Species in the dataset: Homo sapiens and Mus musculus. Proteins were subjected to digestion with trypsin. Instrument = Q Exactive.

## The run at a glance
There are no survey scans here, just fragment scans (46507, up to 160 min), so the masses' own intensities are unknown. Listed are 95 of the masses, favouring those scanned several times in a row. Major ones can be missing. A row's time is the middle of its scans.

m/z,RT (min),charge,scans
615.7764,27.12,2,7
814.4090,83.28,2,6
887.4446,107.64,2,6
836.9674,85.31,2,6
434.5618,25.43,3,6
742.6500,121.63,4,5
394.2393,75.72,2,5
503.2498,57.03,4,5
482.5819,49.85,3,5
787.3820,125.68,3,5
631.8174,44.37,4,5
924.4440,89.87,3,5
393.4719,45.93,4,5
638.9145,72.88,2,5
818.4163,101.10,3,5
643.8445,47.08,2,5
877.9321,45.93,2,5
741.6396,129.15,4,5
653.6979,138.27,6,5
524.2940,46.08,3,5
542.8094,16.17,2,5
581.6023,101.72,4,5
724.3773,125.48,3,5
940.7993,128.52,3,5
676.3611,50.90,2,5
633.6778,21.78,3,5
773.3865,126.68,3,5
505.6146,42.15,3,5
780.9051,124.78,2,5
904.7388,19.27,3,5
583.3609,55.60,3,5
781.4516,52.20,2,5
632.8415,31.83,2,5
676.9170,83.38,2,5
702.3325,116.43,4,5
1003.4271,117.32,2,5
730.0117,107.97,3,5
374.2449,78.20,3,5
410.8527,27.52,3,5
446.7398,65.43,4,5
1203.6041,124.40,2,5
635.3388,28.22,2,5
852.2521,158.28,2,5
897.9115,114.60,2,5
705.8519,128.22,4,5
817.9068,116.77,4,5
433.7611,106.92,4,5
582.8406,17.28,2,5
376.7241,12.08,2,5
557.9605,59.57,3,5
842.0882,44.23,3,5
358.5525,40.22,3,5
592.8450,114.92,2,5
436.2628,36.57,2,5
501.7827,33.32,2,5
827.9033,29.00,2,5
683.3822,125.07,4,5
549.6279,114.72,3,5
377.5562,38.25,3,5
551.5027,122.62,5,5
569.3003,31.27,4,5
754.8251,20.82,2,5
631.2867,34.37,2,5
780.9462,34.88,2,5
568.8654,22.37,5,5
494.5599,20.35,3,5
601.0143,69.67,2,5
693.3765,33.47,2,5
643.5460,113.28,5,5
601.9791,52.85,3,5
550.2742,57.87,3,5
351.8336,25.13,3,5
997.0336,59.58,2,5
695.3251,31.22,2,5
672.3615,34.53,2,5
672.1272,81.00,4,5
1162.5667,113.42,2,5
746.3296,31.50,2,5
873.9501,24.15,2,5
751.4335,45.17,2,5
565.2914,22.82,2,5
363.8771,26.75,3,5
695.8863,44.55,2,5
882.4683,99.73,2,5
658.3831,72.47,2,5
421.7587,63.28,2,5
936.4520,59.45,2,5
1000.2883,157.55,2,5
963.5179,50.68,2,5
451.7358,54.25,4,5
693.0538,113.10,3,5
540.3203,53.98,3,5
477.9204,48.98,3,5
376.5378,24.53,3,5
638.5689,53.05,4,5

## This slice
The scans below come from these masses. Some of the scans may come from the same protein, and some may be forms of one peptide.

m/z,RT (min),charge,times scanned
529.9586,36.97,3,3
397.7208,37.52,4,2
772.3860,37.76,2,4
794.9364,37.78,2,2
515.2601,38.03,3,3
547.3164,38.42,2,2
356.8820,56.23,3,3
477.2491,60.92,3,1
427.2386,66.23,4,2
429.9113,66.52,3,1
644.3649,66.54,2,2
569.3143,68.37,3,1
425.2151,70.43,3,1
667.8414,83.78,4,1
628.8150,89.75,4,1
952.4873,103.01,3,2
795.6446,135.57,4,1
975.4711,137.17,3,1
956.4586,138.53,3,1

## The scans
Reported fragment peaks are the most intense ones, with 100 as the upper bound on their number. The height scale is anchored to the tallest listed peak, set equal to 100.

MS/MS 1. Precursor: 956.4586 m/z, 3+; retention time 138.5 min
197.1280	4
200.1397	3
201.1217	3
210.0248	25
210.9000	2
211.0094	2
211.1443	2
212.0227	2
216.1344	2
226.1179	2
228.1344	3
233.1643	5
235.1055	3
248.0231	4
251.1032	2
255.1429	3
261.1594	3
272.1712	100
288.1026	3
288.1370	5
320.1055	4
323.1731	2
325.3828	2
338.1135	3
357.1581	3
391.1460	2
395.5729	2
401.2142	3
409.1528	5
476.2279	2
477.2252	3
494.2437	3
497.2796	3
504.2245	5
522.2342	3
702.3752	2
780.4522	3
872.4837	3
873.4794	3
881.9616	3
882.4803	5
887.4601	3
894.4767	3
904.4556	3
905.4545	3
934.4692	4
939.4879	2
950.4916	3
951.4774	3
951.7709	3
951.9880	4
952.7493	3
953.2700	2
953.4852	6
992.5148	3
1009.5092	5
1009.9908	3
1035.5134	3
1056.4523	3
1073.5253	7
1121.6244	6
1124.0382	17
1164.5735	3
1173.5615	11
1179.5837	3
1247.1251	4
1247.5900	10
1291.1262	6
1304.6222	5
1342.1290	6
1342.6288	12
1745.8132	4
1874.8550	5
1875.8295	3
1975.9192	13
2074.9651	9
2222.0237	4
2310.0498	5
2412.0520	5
Candidates, best first:
#1 ALCSFVTEDEVEWMRQAGLLTTDPR, probability 90%
Protein: Small ribosomal subunit protein uS9m (MRPS9, P82933)
Interpreted peaks: 255.1429 y2-NH3; 272.1712 y2; 288.1370 b3; 320.1055 int CSF-H2O; 338.1135 int CSF; 357.1581 b4-H2O; 494.2437 a5; 504.2245 b5-H2O; 522.2342 b5; 702.3752 y6; 872.4837 y8; 873.4794 y8 isotope; 951.4774 y16(2+); 1073.5253 y18(2+); 1124.0382 y19(2+); 1164.5735 y20-H2O(2+); 1173.5615 y20(2+); 1342.1290 y23(2+); 1342.6288 y23(2+) isotope

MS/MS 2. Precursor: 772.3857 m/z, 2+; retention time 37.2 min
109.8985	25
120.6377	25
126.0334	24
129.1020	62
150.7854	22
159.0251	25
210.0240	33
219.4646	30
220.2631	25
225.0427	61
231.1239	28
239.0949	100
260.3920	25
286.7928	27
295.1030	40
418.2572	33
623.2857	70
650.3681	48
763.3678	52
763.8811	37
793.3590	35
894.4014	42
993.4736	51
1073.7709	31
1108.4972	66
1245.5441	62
Candidates, best first:
#1 LGKHDVTC(+57.02)TVSGGGR, probability 90%
Protein: Small ribosomal subunit protein uS9m (MRPS9, P82933)
Interpreted peaks: 418.2572 b4-H2O; 623.2857 y12(2+); 650.3681 b6; 763.3678 prec-H2O(2+); 763.8811 prec-NH3(2+); 793.3590 y8; 894.4014 y9; 993.4736 y10; 1108.4972 y11; 1245.5441 y12

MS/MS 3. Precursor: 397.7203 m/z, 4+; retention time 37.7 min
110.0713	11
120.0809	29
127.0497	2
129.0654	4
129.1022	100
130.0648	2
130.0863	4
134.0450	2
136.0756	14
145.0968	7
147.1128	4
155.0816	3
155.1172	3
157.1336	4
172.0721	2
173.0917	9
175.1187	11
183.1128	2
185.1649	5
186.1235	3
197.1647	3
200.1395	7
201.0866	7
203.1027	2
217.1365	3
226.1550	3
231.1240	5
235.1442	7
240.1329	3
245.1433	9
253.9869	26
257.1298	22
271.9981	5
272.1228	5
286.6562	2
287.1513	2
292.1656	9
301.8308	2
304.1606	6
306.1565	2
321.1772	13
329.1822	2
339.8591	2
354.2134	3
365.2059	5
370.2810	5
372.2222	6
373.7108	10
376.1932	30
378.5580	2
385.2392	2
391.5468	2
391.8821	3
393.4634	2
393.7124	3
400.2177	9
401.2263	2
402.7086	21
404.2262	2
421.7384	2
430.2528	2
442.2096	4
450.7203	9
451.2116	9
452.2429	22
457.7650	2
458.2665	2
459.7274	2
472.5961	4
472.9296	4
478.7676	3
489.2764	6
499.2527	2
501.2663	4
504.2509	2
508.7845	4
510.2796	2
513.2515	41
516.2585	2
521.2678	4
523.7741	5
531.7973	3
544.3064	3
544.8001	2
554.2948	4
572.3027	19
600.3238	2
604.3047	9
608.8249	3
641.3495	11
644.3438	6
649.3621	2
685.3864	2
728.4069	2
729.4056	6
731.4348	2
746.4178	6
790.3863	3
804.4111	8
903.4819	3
Candidates, best first:
#1 TAKAEAIVYKHGSGR, probability 99%
Protein: Small ribosomal subunit protein uS9m (MRPS9, P82933)
Interpreted peaks: 110.0713 Imm-H; 136.0756 Imm-Y; 145.0968 a2; 155.0816 b2-H2O; 173.0917 b2; 175.1187 y1; 200.1395 int AK; 201.0866 int AE; 257.1298 y5(2+); 272.1228 int AEA; 286.6562 b6(2+); 292.1656 int YK; 301.8308 y8(3+); 321.1772 y6(2+); 329.1822 int KAE; 354.2134 b4-H2O; 372.2222 b4; 376.1932 y4; 393.4634 prec-NH3(4+); 393.7124 prec-NH3(4+) isotope; 400.2177 int AKAE; 402.7086 y7(2+); 452.2429 y8(2+); 472.5961 y13(3+); 472.9296 y13(3+) isotope; 501.2663 b5; 508.7845 y9(2+); 513.2515 y5; 544.3064 y10(2+); 554.2948 b6-H2O; 572.3027 b6; 608.8249 y11(2+); 641.3495 y6; 644.3438 y12(2+); 685.3864 b7; 804.4111 y7; 903.4819 y8

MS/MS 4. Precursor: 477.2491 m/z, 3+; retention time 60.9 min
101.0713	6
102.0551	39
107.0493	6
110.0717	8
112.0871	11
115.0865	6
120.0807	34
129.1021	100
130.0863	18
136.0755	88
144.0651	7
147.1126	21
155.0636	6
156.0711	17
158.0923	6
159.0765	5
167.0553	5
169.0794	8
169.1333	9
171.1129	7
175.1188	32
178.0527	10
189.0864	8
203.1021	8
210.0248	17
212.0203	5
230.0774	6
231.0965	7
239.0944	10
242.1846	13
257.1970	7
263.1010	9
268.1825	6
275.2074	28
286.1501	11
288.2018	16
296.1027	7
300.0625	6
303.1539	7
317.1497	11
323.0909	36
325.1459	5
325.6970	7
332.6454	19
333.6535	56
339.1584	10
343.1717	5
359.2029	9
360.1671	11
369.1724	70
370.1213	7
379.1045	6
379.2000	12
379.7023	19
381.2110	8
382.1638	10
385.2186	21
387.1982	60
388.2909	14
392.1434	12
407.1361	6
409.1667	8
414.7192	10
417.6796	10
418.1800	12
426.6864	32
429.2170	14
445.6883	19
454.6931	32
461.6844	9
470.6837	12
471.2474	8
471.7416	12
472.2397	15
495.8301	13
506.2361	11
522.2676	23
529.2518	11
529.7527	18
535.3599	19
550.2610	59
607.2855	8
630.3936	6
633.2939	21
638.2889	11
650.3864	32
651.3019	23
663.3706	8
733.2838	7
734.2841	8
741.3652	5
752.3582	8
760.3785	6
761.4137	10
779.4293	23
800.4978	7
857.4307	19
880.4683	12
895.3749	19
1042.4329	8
Candidates, best first:
#1 RETYTEDFIKK, probability 99%
Protein: Small ribosomal subunit protein uS9m (MRPS9, P82933)
Interpreted peaks: 102.0551 Imm-E; 112.0871 Imm-R-NH3; 120.0807 Imm-F; 129.1021 y1-H2O; 130.0863 y1-NH3; 136.0755 Imm-Y; 147.1126 y1; 257.1970 y2-H2O; 268.1825 y4(2+); 275.2074 y2; 286.1501 b2; 317.1497 b5-H2O(2+); 325.6970 y5(2+); 359.2029 a3; 381.2110 y6-H2O(2+); 382.1638 b6-NH3(2+); 387.1982 b3; 388.2909 y3; 392.1434 int EDF; 471.2474 prec-H2O(3+); 522.2676 y8(2+); 535.3599 y4; 550.2610 b4; 633.2939 b5-H2O; 650.3864 y5; 651.3019 b5; 761.4137 y6-H2O; 779.4293 y6; 880.4683 y7; 895.3749 b7

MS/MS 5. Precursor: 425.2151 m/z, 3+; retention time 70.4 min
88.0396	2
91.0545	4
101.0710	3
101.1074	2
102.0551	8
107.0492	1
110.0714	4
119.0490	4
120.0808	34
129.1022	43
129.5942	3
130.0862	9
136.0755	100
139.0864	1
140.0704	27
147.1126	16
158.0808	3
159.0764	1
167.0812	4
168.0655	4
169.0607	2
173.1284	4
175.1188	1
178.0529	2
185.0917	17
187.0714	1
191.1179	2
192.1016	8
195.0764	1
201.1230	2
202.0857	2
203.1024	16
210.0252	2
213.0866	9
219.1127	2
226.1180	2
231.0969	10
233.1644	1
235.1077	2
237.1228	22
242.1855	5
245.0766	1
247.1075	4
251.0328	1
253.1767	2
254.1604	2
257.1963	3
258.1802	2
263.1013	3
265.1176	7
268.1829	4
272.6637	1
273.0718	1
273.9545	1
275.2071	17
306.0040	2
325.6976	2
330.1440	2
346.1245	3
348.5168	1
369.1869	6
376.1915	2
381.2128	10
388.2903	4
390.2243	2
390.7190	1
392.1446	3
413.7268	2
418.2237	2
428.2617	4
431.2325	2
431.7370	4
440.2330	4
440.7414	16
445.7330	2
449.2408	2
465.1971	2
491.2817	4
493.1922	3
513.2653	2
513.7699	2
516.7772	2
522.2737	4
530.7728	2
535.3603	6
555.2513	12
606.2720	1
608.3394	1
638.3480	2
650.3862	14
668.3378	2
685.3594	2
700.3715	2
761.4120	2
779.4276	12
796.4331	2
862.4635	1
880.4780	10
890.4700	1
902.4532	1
Compared with scan 4, this peptide measures about 156.10 Da lighter. Recurring here: scan 4's y3, y4, y4(2+), y5, y5(2+), y6, y7 and y8(2+). Moved by the same mass: scan 4's b3 to 231.0969 (b2 here).
Candidates, best first:
#1 ETYTEDFIKK, probability 99%
Protein: Small ribosomal subunit protein uS9m (MRPS9, P82933)
Interpreted peaks: 88.0396 Imm-D; 101.1074 Imm-K; 102.0551 a1; 120.0808 Imm-F; 129.1022 y1-H2O; 129.5942 y2-NH3(2+); 130.0862 y1-NH3; 136.0755 Imm-Y; 147.1126 y1; 203.1024 a2; 213.0866 b2-H2O; 231.0969 b2; 235.1077 int DF-CO; 237.1228 int TY-CO; 242.1855 int IK; 245.0766 int ED; 247.1075 int TY-H2O; 257.1963 y2-H2O; 258.1802 y2-NH3; 263.1013 int DF; 265.1176 int TY; 268.1829 y4(2+); 275.2071 y2; 325.6976 y5(2+); 346.1245 int TED; 348.5168 y8(3+); 381.2128 y6-H2O(2+); 388.2903 y3; 392.1446 int EDF; 431.7370 y7-H2O(2+); 440.7414 y7(2+); 493.1922 int TEDF; 513.2653 y8-H2O(2+); 513.7699 y8-H2O(2+) isotope; 522.2737 y8(2+); 535.3603 y4; 650.3862 y5; 761.4120 y6-H2O; 779.4276 y6; 862.4635 y7-H2O; 880.4780 y7

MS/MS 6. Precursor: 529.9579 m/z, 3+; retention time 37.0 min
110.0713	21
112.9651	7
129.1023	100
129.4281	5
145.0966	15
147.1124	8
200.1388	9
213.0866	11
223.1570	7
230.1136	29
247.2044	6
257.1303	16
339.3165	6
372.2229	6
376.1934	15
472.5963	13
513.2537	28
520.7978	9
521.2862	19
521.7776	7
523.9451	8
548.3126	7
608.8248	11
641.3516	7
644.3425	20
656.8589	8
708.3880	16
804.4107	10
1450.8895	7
The same neutral mass as scan 3, at another charge. The peaks in common include that scan's y4, y5, y5(2+), y6, y7, y11(2+), y12(2+) and y13(3+).
Candidates, best first:
#1 TAKAEAIVYKHGSGR, probability 99%
Protein: Small ribosomal subunit protein uS9m (MRPS9, P82933)
Interpreted peaks: 110.0713 Imm-H; 145.0966 a2; 200.1388 int AK; 257.1303 y5(2+); 372.2229 b4; 376.1934 y4; 472.5963 y13(3+); 513.2537 y5; 608.8248 y11(2+); 641.3516 y6; 644.3425 y12(2+); 708.3880 y13(2+); 804.4107 y7

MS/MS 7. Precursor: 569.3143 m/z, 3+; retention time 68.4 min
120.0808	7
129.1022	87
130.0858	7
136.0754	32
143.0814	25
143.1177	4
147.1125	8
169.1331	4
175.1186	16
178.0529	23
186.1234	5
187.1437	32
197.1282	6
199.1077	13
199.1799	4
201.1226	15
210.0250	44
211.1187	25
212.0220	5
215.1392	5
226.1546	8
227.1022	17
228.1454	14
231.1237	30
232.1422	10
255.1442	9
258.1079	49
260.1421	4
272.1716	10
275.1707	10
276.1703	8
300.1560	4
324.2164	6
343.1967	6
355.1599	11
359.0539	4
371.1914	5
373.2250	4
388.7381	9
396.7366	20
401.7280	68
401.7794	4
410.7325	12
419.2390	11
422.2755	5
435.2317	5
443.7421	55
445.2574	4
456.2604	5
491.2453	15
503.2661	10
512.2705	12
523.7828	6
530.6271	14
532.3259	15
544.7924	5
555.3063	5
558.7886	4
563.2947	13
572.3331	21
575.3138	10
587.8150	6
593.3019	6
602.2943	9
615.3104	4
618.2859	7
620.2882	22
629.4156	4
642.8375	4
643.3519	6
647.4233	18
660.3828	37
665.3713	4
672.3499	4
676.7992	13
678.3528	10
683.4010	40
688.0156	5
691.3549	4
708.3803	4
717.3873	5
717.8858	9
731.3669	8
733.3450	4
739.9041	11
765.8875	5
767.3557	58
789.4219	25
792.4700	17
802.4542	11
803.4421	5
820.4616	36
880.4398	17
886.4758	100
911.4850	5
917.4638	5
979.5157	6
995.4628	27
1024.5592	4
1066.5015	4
Candidates, best first:
#1 ARPVMKHPEQIFPR, probability 99%
Protein: Small ribosomal subunit protein uS9m (MRPS9, P82933)
Interpreted peaks: 120.0808 Imm-F; 175.1186 y1; 211.1187 b2-NH3; 228.1454 b2; 255.1442 y2-NH3; 272.1716 y2; 355.1599 int PEQ; 371.1914 int EQI; 401.7280 b7-H2O(2+); 410.7325 b7(2+); 419.2390 y3; 435.2317 y7-NH3(2+); 443.7421 y7(2+); 456.2604 int PVMK; 503.2661 y8-H2O(2+); 512.2705 y8(2+); 523.7828 b9(2+); 532.3259 y4; 555.3063 b5; 587.8150 b10(2+); 615.3104 int PEQIF; 643.3519 y5-NH3; 660.3828 y5; 683.4010 b6; 717.8858 b12(2+); 739.9041 y12(2+); 789.4219 y6; 792.4700 a7; 802.4542 b7-H2O; 820.4616 b7; 886.4758 y7

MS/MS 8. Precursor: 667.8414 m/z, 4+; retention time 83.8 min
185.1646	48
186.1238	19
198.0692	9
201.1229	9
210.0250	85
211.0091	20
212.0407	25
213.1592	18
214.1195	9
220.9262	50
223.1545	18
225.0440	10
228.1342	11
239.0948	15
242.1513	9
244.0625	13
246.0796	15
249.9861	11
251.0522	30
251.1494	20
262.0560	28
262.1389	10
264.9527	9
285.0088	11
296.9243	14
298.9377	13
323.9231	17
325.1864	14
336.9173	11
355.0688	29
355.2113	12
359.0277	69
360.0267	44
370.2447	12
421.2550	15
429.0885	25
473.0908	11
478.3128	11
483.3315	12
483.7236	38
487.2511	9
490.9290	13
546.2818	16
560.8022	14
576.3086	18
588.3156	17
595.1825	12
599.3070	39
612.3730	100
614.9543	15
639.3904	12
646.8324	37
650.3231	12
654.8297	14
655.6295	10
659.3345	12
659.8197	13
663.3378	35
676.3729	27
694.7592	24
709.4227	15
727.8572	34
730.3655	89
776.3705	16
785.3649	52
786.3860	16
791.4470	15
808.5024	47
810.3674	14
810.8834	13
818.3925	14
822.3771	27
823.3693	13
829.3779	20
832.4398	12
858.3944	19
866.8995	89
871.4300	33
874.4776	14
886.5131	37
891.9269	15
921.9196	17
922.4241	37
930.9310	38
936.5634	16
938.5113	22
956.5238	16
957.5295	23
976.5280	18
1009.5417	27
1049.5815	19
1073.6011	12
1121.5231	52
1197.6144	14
Candidates, best first:
#1 KQLIEPVQYDEQGMAFSKSEGKR, probability 99%
Protein: Small ribosomal subunit protein uS9m (MRPS9, P82933)
Interpreted peaks: 325.1864 int PVQ; 355.2113 b6(2+); 370.2447 b3; 483.3315 b4; 576.3086 y5; 599.3070 y11(2+); 612.3730 b5; 654.8297 y12-NH3(2+); 663.3378 y12(2+); 709.4227 b6; 727.8572 y13(2+); 776.3705 y14-H2O(2+); 785.3649 y14(2+); 791.4470 y7; 808.5024 b7; 858.3944 y15-NH3(2+); 866.8995 y15(2+); 921.9196 y16-H2O(2+); 922.4241 y16-NH3(2+); 930.9310 y16(2+); 936.5634 b8; 938.5113 y8; 1009.5417 y9; 1197.6144 y11

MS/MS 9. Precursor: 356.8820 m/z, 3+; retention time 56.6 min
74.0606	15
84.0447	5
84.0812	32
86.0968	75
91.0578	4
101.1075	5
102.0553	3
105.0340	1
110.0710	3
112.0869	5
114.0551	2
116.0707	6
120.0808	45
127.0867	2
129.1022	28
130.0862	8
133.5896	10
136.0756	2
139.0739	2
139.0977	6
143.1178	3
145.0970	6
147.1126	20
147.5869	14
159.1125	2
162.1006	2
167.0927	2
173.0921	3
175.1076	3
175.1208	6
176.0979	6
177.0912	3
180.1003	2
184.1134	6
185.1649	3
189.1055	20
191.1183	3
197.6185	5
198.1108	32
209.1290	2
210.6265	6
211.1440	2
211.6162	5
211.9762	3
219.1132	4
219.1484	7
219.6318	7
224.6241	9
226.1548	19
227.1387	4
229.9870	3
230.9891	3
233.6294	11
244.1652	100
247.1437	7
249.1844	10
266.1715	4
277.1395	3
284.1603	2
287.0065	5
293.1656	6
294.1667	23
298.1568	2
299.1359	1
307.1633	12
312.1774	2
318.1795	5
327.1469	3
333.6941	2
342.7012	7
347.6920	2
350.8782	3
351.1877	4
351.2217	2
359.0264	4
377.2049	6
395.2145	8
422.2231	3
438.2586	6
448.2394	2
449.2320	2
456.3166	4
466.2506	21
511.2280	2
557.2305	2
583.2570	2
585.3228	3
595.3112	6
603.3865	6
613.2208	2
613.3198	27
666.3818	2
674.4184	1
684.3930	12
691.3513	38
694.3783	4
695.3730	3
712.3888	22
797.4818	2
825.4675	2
Candidates, best first:
#1 RHTAFVIPK, probability 99%
Protein: Small ribosomal subunit protein uS9m (MRPS9, P82933)
Interpreted peaks: 74.0606 y1(2+); 84.0812 Imm-K-NH3; 86.0968 Imm-L/I; 101.1075 Imm-K; 110.0710 Imm-H; 112.0869 Imm-R-NH3; 120.0808 Imm-F; 129.1022 y1-H2O; 130.0862 y1-NH3; 139.0739 b2-NH3(2+); 145.0970 int TA-CO; 147.1126 y1; 147.5869 b2(2+); 173.0921 int TA; 189.1055 b3-H2O(2+); 191.1183 int AF-CO; 198.1108 b3(2+); 211.1440 int IP; 219.1132 int AF; 219.1484 int FV-CO; 224.6241 b4-H2O(2+); 226.1548 y2-H2O; 227.1387 y2-NH3; 233.6294 b4(2+); 244.1652 y2; 247.1437 int FV; 266.1715 a2; 277.1395 b2-NH3; 294.1667 b2; 298.1568 b5-H2O(2+); 307.1633 b5(2+); 318.1795 int AFV; 347.6920 b6-H2O(2+); 350.8782 prec-H2O(3+); 377.2049 b3-H2O; 395.2145 b3; 438.2586 a4; 448.2394 b4-H2O; 456.3166 y4; 466.2506 b4; 585.3228 a5; 595.3112 b5-H2O; 603.3865 y5; 613.3198 b5; 674.4184 y6; 684.3930 a6; 694.3783 b6-H2O; 712.3888 b6; 797.4818 a7; 825.4675 b7

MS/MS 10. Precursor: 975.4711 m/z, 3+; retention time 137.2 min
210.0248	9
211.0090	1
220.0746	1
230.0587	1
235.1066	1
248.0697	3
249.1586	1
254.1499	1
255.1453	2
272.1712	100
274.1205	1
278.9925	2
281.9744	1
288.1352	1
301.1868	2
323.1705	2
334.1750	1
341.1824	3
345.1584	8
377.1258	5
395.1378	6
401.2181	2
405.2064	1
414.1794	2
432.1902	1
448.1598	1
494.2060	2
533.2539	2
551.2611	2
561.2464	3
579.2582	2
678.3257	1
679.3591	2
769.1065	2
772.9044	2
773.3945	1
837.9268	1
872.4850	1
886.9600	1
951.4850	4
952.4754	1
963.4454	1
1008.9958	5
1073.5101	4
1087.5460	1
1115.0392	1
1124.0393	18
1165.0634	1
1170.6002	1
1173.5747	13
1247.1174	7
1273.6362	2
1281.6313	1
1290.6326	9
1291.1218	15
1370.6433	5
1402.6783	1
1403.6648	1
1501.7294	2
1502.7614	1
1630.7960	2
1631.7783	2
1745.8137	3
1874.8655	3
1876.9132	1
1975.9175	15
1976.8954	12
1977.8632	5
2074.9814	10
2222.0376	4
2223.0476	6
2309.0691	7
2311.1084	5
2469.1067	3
Compared with scan 1, this peptide measures about 57.04 Da heavier. The peaks in common include that scan's y2, y8, y16(2+), y18(2+), y19(2+) and y20(2+). Moved by the same mass, divided by the ion's charge: scan 1's b5 to 579.2582, y23(2+) to 1370.6433.
Candidates, best first:
#1 ALC(+57.02)SFVTEDEVEWMRQAGLLTTDPR, probability 99%
Protein: Small ribosomal subunit protein uS9m (MRPS9, P82933)
Interpreted peaks: 220.0746 int C(+57.02)S-CO; 230.0587 int C(+57.02)S-H2O; 235.1066 int SF; 248.0697 int C(+57.02)S; 255.1453 y2-NH3; 272.1712 y2; 274.1205 int LC(+57.02); 334.1750 int SFV; 345.1584 b3; 377.1258 int C(+57.02)SF-H2O; 395.1378 int C(+57.02)SF; 414.1794 b4-H2O; 432.1902 b4; 494.2060 int C(+57.02)SFV; 551.2611 a5; 561.2464 b5-H2O; 579.2582 b5; 678.3257 b6; 772.9044 y13(2+); 872.4850 y8; 886.9600 y15(2+); 951.4850 y16(2+); 1008.9958 y17(2+); 1073.5101 y18(2+); 1115.0392 y19-H2O(2+); 1124.0393 y19(2+); 1165.0634 y20-NH3(2+); 1173.5747 y20(2+); 1247.1174 y21(2+); 1281.6313 y22-H2O(2+); 1290.6326 y22(2+); 1370.6433 y23(2+); 2223.0476 b19

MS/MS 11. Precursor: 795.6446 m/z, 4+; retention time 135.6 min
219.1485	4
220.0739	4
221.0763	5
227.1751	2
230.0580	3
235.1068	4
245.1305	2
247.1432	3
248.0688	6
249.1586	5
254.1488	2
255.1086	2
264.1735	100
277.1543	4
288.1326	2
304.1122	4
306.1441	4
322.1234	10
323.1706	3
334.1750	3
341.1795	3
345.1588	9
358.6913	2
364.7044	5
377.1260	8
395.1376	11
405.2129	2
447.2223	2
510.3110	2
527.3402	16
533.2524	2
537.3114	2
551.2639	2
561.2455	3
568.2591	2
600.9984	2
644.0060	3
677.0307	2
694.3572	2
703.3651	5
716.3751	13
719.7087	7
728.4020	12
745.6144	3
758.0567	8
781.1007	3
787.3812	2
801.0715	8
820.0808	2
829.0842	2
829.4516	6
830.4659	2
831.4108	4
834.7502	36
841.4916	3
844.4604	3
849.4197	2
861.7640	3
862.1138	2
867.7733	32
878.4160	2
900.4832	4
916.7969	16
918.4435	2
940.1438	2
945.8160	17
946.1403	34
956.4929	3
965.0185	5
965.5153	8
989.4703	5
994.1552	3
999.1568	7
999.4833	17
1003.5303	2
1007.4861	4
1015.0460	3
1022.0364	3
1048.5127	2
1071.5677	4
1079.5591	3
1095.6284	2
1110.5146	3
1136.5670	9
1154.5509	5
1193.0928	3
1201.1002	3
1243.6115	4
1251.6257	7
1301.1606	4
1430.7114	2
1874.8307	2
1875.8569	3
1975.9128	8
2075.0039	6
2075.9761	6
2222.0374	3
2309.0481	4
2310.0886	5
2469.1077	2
Relative to scan 10, this peptide measures about 255.16 Da heavier. Shared peaks include scan 10's b3. Moved by the same mass, divided by the ion's charge: that scan's y2 to 527.3402 (y4 here), y13(2+) to 900.4832 (y15(2+) here), y17(2+) to 1136.5670 (y19(2+) here), y18(2+) to 1201.1002 (y20(2+) here), y19(2+) to 1251.6257 (y21(2+) here).
Candidates, best first:
#1 ALC(+57.02)SFVTEDEVEWMRQAGLLTTDPRVR, probability 90%
Protein: Small ribosomal subunit protein uS9m (MRPS9, P82933)
Interpreted peaks: 219.1485 int FV-CO; 220.0739 int C(+57.02)S-CO; 227.1751 int LL; 230.0580 int C(+57.02)S-H2O; 235.1068 int SF; 247.1432 int FV; 248.0688 int C(+57.02)S; 264.1735 y4(2+); 334.1750 int SFV; 345.1588 b3; 377.1260 int C(+57.02)SF-H2O; 395.1376 int C(+57.02)SF; 510.3110 y4-NH3; 527.3402 y4; 561.2455 b5-H2O; 719.7087 y18(3+); 758.0567 y19(3+); 801.0715 y20(3+); 834.7502 y21(3+); 844.4604 y7; 867.7733 y22(3+); 900.4832 y15(2+); 916.7969 y23(3+); 945.8160 y24(3+); 956.4929 y16-NH3(2+); 965.0185 y16(2+); 965.5153 y16(2+) isotope; 999.1568 y25(3+); 999.4833 y25(3+) isotope; 1136.5670 y19(2+); 1201.1002 y20(2+); 1251.6257 y21(2+); 1301.1606 y22(2+)

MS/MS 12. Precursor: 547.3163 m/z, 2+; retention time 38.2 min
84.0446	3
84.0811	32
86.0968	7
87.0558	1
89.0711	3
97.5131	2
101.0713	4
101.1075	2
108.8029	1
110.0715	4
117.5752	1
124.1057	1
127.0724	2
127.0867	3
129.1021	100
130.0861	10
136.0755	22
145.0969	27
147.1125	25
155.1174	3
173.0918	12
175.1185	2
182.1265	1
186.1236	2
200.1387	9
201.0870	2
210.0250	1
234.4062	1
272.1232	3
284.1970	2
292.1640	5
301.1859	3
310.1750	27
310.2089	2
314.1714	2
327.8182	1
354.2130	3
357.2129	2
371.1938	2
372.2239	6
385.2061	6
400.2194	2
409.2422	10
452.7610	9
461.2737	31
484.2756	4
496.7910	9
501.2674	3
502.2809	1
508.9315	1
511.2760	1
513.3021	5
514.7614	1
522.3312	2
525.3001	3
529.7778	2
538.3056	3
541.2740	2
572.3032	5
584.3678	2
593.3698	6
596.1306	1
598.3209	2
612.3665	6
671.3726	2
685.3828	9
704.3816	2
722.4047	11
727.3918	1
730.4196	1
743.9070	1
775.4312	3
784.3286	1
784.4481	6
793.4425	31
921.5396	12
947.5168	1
Relative to scan 6, the neutral mass is about 494.23 Da lighter. The peaks in common include that scan's b4. Shifted by that mass, divided by the ion's charge: scan 6's y6 to 147.1125 (y1 here), y7 to 310.1750 (y2 here), y13(2+) to 461.2737 (y8(2+) here).
Candidates, best first:
#1 TAKAEAIVYK, probability 99%
Protein: Small ribosomal subunit protein uS9m (MRPS9, P82933)
Interpreted peaks: 84.0446 Imm-E-H2O; 84.0811 Imm-K-NH3; 86.0968 Imm-L/I; 101.1075 Imm-K; 129.1021 y1-H2O; 130.0861 y1-NH3; 136.0755 Imm-Y; 145.0969 a2; 147.1125 y1; 173.0918 b2; 200.1387 int AK; 201.0870 int AE; 272.1232 int AEA; 284.1970 int AIV; 292.1640 y2-H2O; 301.1859 b3; 310.1750 y2; 314.1714 int EAI; 354.2130 b4-H2O; 372.2239 b4; 385.2061 int AEAI; 400.2194 int AKAE; 409.2422 y3; 452.7610 y8-NH3(2+); 461.2737 y8(2+); 496.7910 y9(2+); 501.2674 b5; 522.3312 y4; 538.3056 prec-H2O(2+); 572.3032 b6; 593.3698 y5; 685.3828 b7; 722.4047 y6; 775.4312 y7-H2O; 784.4481 b8; 793.4425 y7; 921.5396 y8; 947.5168 b9

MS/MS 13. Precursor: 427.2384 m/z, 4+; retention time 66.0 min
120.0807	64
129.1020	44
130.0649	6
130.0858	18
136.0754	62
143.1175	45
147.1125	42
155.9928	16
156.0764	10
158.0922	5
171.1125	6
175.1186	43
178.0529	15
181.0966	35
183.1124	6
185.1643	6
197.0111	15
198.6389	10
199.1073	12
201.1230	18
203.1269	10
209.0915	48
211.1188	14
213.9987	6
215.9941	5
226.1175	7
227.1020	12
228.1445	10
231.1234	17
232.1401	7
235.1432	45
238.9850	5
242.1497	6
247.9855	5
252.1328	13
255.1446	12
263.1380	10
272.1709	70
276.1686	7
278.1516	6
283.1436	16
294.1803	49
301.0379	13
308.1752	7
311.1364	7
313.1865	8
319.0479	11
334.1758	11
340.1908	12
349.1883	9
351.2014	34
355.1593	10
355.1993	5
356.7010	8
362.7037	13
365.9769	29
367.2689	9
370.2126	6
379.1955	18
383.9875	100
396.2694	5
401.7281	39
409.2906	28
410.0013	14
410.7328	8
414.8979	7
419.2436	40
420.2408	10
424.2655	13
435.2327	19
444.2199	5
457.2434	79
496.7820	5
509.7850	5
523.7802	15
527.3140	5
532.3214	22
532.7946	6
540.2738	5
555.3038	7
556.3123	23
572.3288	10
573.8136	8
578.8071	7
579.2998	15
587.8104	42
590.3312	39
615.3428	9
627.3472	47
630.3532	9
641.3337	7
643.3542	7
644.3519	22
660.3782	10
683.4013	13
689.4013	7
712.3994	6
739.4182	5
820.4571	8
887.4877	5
Same neutral mass as scan 7, at another charge, but 2 min earlier. The peaks in common include scan 7's b7(2+), b9(2+), b10(2+), y1, y2, y3, y4 and y5.
Candidates, best first:
#1 ARPVMKHPEQIFPR, probability 99%
Protein: Small ribosomal subunit protein uS9m (MRPS9, P82933)
Interpreted peaks: 120.0807 Imm-F; 158.0922 y1-NH3; 175.1186 y1; 211.1188 b2-NH3; 228.1445 b2; 255.1446 y2-NH3; 272.1709 y2; 355.1593 int PEQ; 396.2694 a4; 401.7281 b7-H2O(2+); 410.7328 b7(2+); 419.2436 y3; 424.2655 b4; 435.2327 y7-NH3(2+); 523.7802 b9(2+); 527.3140 a5; 532.3214 y4; 555.3038 b5; 578.8071 b10-H2O(2+); 579.2998 b10-NH3(2+); 587.8104 b10(2+); 643.3542 y5-NH3; 644.3519 b11(2+); 660.3782 y5; 683.4013 b6; 820.4571 b7

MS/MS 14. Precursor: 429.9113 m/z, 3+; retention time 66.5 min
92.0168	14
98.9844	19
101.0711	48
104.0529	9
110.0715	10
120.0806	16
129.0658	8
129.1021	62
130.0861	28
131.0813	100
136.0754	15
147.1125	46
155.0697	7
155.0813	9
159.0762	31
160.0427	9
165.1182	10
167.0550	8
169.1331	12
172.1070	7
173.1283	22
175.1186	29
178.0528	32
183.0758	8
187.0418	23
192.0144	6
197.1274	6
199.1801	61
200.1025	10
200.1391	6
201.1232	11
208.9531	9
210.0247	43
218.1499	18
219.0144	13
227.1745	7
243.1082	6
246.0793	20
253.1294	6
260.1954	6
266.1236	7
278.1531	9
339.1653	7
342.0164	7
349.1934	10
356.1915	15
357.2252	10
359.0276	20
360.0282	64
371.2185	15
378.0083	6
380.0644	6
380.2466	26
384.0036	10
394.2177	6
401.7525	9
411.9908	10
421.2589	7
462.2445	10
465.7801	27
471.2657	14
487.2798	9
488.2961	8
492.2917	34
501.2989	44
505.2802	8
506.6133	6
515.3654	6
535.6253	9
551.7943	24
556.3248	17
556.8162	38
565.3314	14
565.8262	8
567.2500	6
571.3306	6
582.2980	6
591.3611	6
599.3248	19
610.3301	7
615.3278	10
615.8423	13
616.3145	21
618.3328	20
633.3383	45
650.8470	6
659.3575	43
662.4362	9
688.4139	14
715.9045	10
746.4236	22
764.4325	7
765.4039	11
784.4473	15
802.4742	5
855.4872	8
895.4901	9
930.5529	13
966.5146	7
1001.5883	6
Candidates, best first:
#1 SAQAGAIRLAMAK, probability 99%
Protein: Small ribosomal subunit protein uS9m (MRPS9, P82933)
Interpreted peaks: 101.0711 Imm-Q; 104.0529 Imm-M; 129.1021 y1-H2O; 130.0861 y1-NH3; 131.0813 a2; 147.1125 y1; 159.0762 b2; 200.1025 int AGA; 200.1391 y2-H2O; 201.1232 y2-NH3; 218.1499 y2; 349.1934 y3; 401.7525 y7(2+); 465.7801 y9(2+); 501.2989 y10(2+); 556.8162 y11-NH3(2+); 565.3314 y11(2+); 930.5529 y9; 1001.5883 y10

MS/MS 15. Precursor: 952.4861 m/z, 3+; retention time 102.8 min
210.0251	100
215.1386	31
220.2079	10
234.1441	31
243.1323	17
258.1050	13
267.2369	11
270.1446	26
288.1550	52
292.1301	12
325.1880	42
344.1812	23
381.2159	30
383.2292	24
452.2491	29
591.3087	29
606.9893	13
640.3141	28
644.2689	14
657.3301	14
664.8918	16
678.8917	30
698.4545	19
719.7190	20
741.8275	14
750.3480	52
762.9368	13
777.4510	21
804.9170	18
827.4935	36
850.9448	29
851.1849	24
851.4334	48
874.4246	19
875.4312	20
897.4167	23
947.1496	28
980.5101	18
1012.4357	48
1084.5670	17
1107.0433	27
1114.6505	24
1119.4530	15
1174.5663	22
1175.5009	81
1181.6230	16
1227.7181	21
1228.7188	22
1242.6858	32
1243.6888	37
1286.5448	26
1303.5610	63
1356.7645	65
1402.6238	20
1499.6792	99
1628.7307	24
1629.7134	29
Candidates, best first:
#1 SVTLESKKQLIEPVQYDEQGMAFSK, probability 99%
Protein: Small ribosomal subunit protein uS9m (MRPS9, P82933)
Interpreted peaks: 215.1386 int TL; 234.1441 y2; 243.1323 int LE; 270.1446 b3-H2O; 288.1550 b3; 292.1301 int QY; 325.1880 int PVQ; 344.1812 int TLE; 381.2159 y3; 383.2292 b4-H2O; 452.2491 y4; 640.3141 y6; 678.8917 b12(2+); 741.8275 y13-NH3(2+); 750.3480 y13(2+); 897.4167 y8; 1012.4357 y9; 1114.6505 b10; 1175.5009 y10; 1227.7181 b11; 1228.7188 b11 isotope; 1286.5448 y11-NH3; 1303.5610 y11; 1356.7645 b12; 1402.6238 y12; 1499.6792 y13; 1628.7307 y14

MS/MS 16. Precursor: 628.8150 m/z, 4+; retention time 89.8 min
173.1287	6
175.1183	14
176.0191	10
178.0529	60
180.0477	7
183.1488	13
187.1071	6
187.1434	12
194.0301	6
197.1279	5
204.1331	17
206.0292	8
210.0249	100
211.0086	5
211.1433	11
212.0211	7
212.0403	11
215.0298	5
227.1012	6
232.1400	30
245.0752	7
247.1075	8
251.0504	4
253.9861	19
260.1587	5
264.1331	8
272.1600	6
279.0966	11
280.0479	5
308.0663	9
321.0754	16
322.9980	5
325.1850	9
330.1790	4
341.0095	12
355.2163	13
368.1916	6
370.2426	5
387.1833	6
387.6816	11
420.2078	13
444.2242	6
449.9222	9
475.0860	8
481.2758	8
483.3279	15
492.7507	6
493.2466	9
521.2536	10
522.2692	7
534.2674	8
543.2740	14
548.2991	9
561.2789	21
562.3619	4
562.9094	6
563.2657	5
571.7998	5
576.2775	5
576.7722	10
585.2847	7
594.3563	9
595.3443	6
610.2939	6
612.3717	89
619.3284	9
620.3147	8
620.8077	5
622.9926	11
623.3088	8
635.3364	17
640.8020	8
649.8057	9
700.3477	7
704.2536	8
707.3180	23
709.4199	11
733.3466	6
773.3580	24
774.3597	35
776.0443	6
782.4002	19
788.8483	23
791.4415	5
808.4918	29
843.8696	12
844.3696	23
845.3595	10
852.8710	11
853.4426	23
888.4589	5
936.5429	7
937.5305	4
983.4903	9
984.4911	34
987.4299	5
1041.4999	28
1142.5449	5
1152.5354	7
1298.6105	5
Compared with scan 8, this peptide measures about 156.11 Da lighter. Shared peaks include scan 8's b3, b4, b5, b6, b6(2+), b7 and b8. Shifted by that mass: that scan's y5 to 420.2078 (y4 here), y7 to 635.3364 (y6 here), y8 to 782.4002 (y7 here), y9 to 853.4426 (y8 here), y11 to 1041.4999 (y10 here).
Candidates, best first:
#1 KQLIEPVQYDEQGMAFSKSEGK, probability 99%
Protein: Small ribosomal subunit protein uS9m (MRPS9, P82933)
Interpreted peaks: 187.1071 y2-NH3; 197.1279 int PV; 204.1331 y2; 227.1012 int EP; 245.0752 int DE; 279.0966 int YD; 325.1850 int PVQ; 355.2163 b6(2+); 370.2426 b3; 420.2078 y4; 483.3279 b4; 492.7507 y9(2+); 521.2536 y10(2+); 548.2991 y5; 576.2775 y11-H2O(2+); 576.7722 y11-NH3(2+); 585.2847 y11(2+); 594.3563 b5-H2O; 595.3443 b5-NH3; 612.3717 b5; 635.3364 y6; 640.8020 y12-H2O(2+); 649.8057 y12(2+); 707.3180 y13(2+); 709.4199 b6; 782.4002 y7; 788.8483 y14(2+); 808.4918 b7; 843.8696 y15-H2O(2+); 844.3696 y15-NH3(2+); 852.8710 y15(2+); 853.4426 y8; 936.5429 b8; 984.4911 y9; 1041.4999 y10; 1152.5354 y11-NH3; 1298.6105 y12

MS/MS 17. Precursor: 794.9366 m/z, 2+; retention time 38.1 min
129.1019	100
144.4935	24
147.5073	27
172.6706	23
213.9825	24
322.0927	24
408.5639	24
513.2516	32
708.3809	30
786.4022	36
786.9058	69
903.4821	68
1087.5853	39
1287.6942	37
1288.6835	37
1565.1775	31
Candidates, best first:
#1 TAKAEAIVYKHGSGR as its M+1 isotope, probability 90%
Protein: Small ribosomal subunit protein uS9m (MRPS9, P82933)
Interpreted peaks: 513.2516 y5; 708.3809 y13(2+); 786.4022 y7-H2O; 903.4821 y8; 1087.5853 y10; 1287.6942 y12

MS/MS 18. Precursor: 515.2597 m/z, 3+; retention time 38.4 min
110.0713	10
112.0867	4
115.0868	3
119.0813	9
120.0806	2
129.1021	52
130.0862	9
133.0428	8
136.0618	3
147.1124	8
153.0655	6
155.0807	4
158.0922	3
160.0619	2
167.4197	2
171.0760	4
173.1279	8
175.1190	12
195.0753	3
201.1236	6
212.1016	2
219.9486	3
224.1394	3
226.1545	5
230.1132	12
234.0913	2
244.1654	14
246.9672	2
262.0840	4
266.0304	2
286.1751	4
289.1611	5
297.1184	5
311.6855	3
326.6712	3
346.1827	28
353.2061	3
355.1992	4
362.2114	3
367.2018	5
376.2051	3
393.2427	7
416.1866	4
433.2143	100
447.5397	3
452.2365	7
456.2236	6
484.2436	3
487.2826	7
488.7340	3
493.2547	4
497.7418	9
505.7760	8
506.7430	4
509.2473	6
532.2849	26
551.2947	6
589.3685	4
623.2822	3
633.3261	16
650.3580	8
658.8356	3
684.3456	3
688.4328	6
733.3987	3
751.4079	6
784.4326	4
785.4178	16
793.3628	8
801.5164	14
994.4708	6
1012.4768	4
Same neutral mass as scan 2, in a different charge state. Recurring here: scan 2's b6, y8 and y12(2+).
Candidates, best first:
#1 LGKHDVTC(+57.02)TVSGGGR, probability 99%
Protein: Small ribosomal subunit protein uS9m (MRPS9, P82933)
Interpreted peaks: 110.0713 Imm-H; 112.0867 Imm-R-NH3; 133.0428 Imm-C(cam); 158.0922 y1-NH3; 173.1279 int VT-CO; 175.1190 y1; 201.1236 int VT; 234.0913 int TC(+57.02)-CO; 262.0840 int TC(+57.02); 289.1611 y3; 346.1827 y4; 367.2018 b7-H2O(2+); 376.2051 b7(2+); 416.1866 y5-NH3; 433.2143 y5; 456.2236 b8(2+); 488.7340 y10-NH3(2+); 497.7418 b9-H2O(2+); 506.7430 b9(2+); 509.2473 prec-H2O(3+); 532.2849 y6; 551.2947 b5; 623.2822 y12(2+); 633.3261 y7; 650.3580 b6; 733.3987 b7-H2O; 751.4079 b7; 793.3628 y8; 994.4708 b9-H2O; 1012.4768 b9

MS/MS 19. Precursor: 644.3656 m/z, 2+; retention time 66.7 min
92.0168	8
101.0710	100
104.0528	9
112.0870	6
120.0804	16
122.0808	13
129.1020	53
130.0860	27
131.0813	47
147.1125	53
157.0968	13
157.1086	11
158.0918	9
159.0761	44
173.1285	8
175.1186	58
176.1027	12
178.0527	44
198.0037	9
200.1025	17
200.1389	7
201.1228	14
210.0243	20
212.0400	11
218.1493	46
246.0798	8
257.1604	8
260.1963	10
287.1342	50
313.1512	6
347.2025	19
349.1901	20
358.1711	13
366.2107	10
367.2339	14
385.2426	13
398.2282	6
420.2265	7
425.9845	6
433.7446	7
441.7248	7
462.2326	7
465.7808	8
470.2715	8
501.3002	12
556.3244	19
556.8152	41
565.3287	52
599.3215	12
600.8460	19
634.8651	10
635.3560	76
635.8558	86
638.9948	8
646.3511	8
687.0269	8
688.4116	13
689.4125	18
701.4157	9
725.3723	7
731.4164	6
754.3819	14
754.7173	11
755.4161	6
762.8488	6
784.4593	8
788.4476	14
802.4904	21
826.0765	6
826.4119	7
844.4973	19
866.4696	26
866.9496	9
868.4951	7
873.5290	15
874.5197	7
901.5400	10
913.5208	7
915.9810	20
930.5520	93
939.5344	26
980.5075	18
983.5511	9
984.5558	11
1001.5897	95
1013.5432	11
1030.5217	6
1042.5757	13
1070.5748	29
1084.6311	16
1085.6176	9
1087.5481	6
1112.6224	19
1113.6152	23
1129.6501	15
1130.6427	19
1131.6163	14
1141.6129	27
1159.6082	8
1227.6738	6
Same neutral mass as scan 14, in a different charge state and at about the same time. The peaks in common include scan 14's y1, y2, y3, y9, y9(2+), y10, y10(2+) and y11(2+).
Candidates, best first:
#1 SAQAGAIRLAMAK, probability 99%
Protein: Small ribosomal subunit protein uS9m (MRPS9, P82933)
Interpreted peaks: 101.0710 Imm-Q; 104.0528 Imm-M; 112.0870 Imm-R-NH3; 129.1020 y1-H2O; 130.0860 y1-NH3; 131.0813 a2; 147.1125 y1; 159.0761 b2; 200.1025 int AQ; 200.1389 y2-H2O; 201.1228 y2-NH3; 218.1493 y2; 287.1342 b3; 349.1901 y3; 358.1711 b4; 420.2265 y4; 465.7808 y9(2+); 470.2715 b10(2+); 501.3002 y10(2+); 556.8152 y11-NH3(2+); 565.3287 y11(2+); 600.8460 y12(2+); 635.3560 prec-H2O(2+); 635.8558 prec-H2O(2+) isotope; 689.4125 y6; 755.4161 b8; 802.4904 y7; 868.4951 b9; 873.5290 y8; 913.5208 y9-NH3; 930.5520 y9; 939.5344 b10; 984.5558 y10-NH3; 1001.5897 y10; 1042.5757 a11; 1070.5748 b11; 1112.6224 y11-NH3; 1113.6152 a12; 1129.6501 y11; 1141.6129 b12

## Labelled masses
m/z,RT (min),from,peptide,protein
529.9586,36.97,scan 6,TAKAEAIVYKHGSGR,MRPS9
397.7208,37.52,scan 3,TAKAEAIVYKHGSGR,MRPS9
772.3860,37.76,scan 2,LGKHDVTC(+57.02)TVSGGGR,MRPS9
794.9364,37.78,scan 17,TAKAEAIVYKHGSGR as its M+1 isotope,MRPS9
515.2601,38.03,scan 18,LGKHDVTC(+57.02)TVSGGGR,MRPS9
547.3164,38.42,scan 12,TAKAEAIVYK,MRPS9
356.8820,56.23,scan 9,RHTAFVIPK,MRPS9
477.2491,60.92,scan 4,RETYTEDFIKK,MRPS9
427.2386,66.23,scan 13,ARPVMKHPEQIFPR,MRPS9
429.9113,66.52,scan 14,SAQAGAIRLAMAK,MRPS9
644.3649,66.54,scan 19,SAQAGAIRLAMAK,MRPS9
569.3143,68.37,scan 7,ARPVMKHPEQIFPR,MRPS9
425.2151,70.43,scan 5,ETYTEDFIKK,MRPS9
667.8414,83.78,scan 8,KQLIEPVQYDEQGMAFSKSEGKR,MRPS9
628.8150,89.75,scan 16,KQLIEPVQYDEQGMAFSKSEGK,MRPS9
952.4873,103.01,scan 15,SVTLESKKQLIEPVQYDEQGMAFSK,MRPS9
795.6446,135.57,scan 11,ALC(+57.02)SFVTEDEVEWMRQAGLLTTDPRVR,MRPS9
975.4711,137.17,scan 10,ALC(+57.02)SFVTEDEVEWMRQAGLLTTDPR,MRPS9
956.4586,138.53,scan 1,ALCSFVTEDEVEWMRQAGLLTTDPR,MRPS9

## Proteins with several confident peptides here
- Scans 1, 2, 3, 4, 5, 6, 7, 8, 9, 10, 11, 12, 13, 14, 15, 16, 17, 18 and 19: 13 peptides of Small ribosomal subunit protein uS9m (MRPS9, P82933). These scans cover residues 50-58, 66-76, 121-134, 247-276, 278-292 and 323-377 of its 396 residues.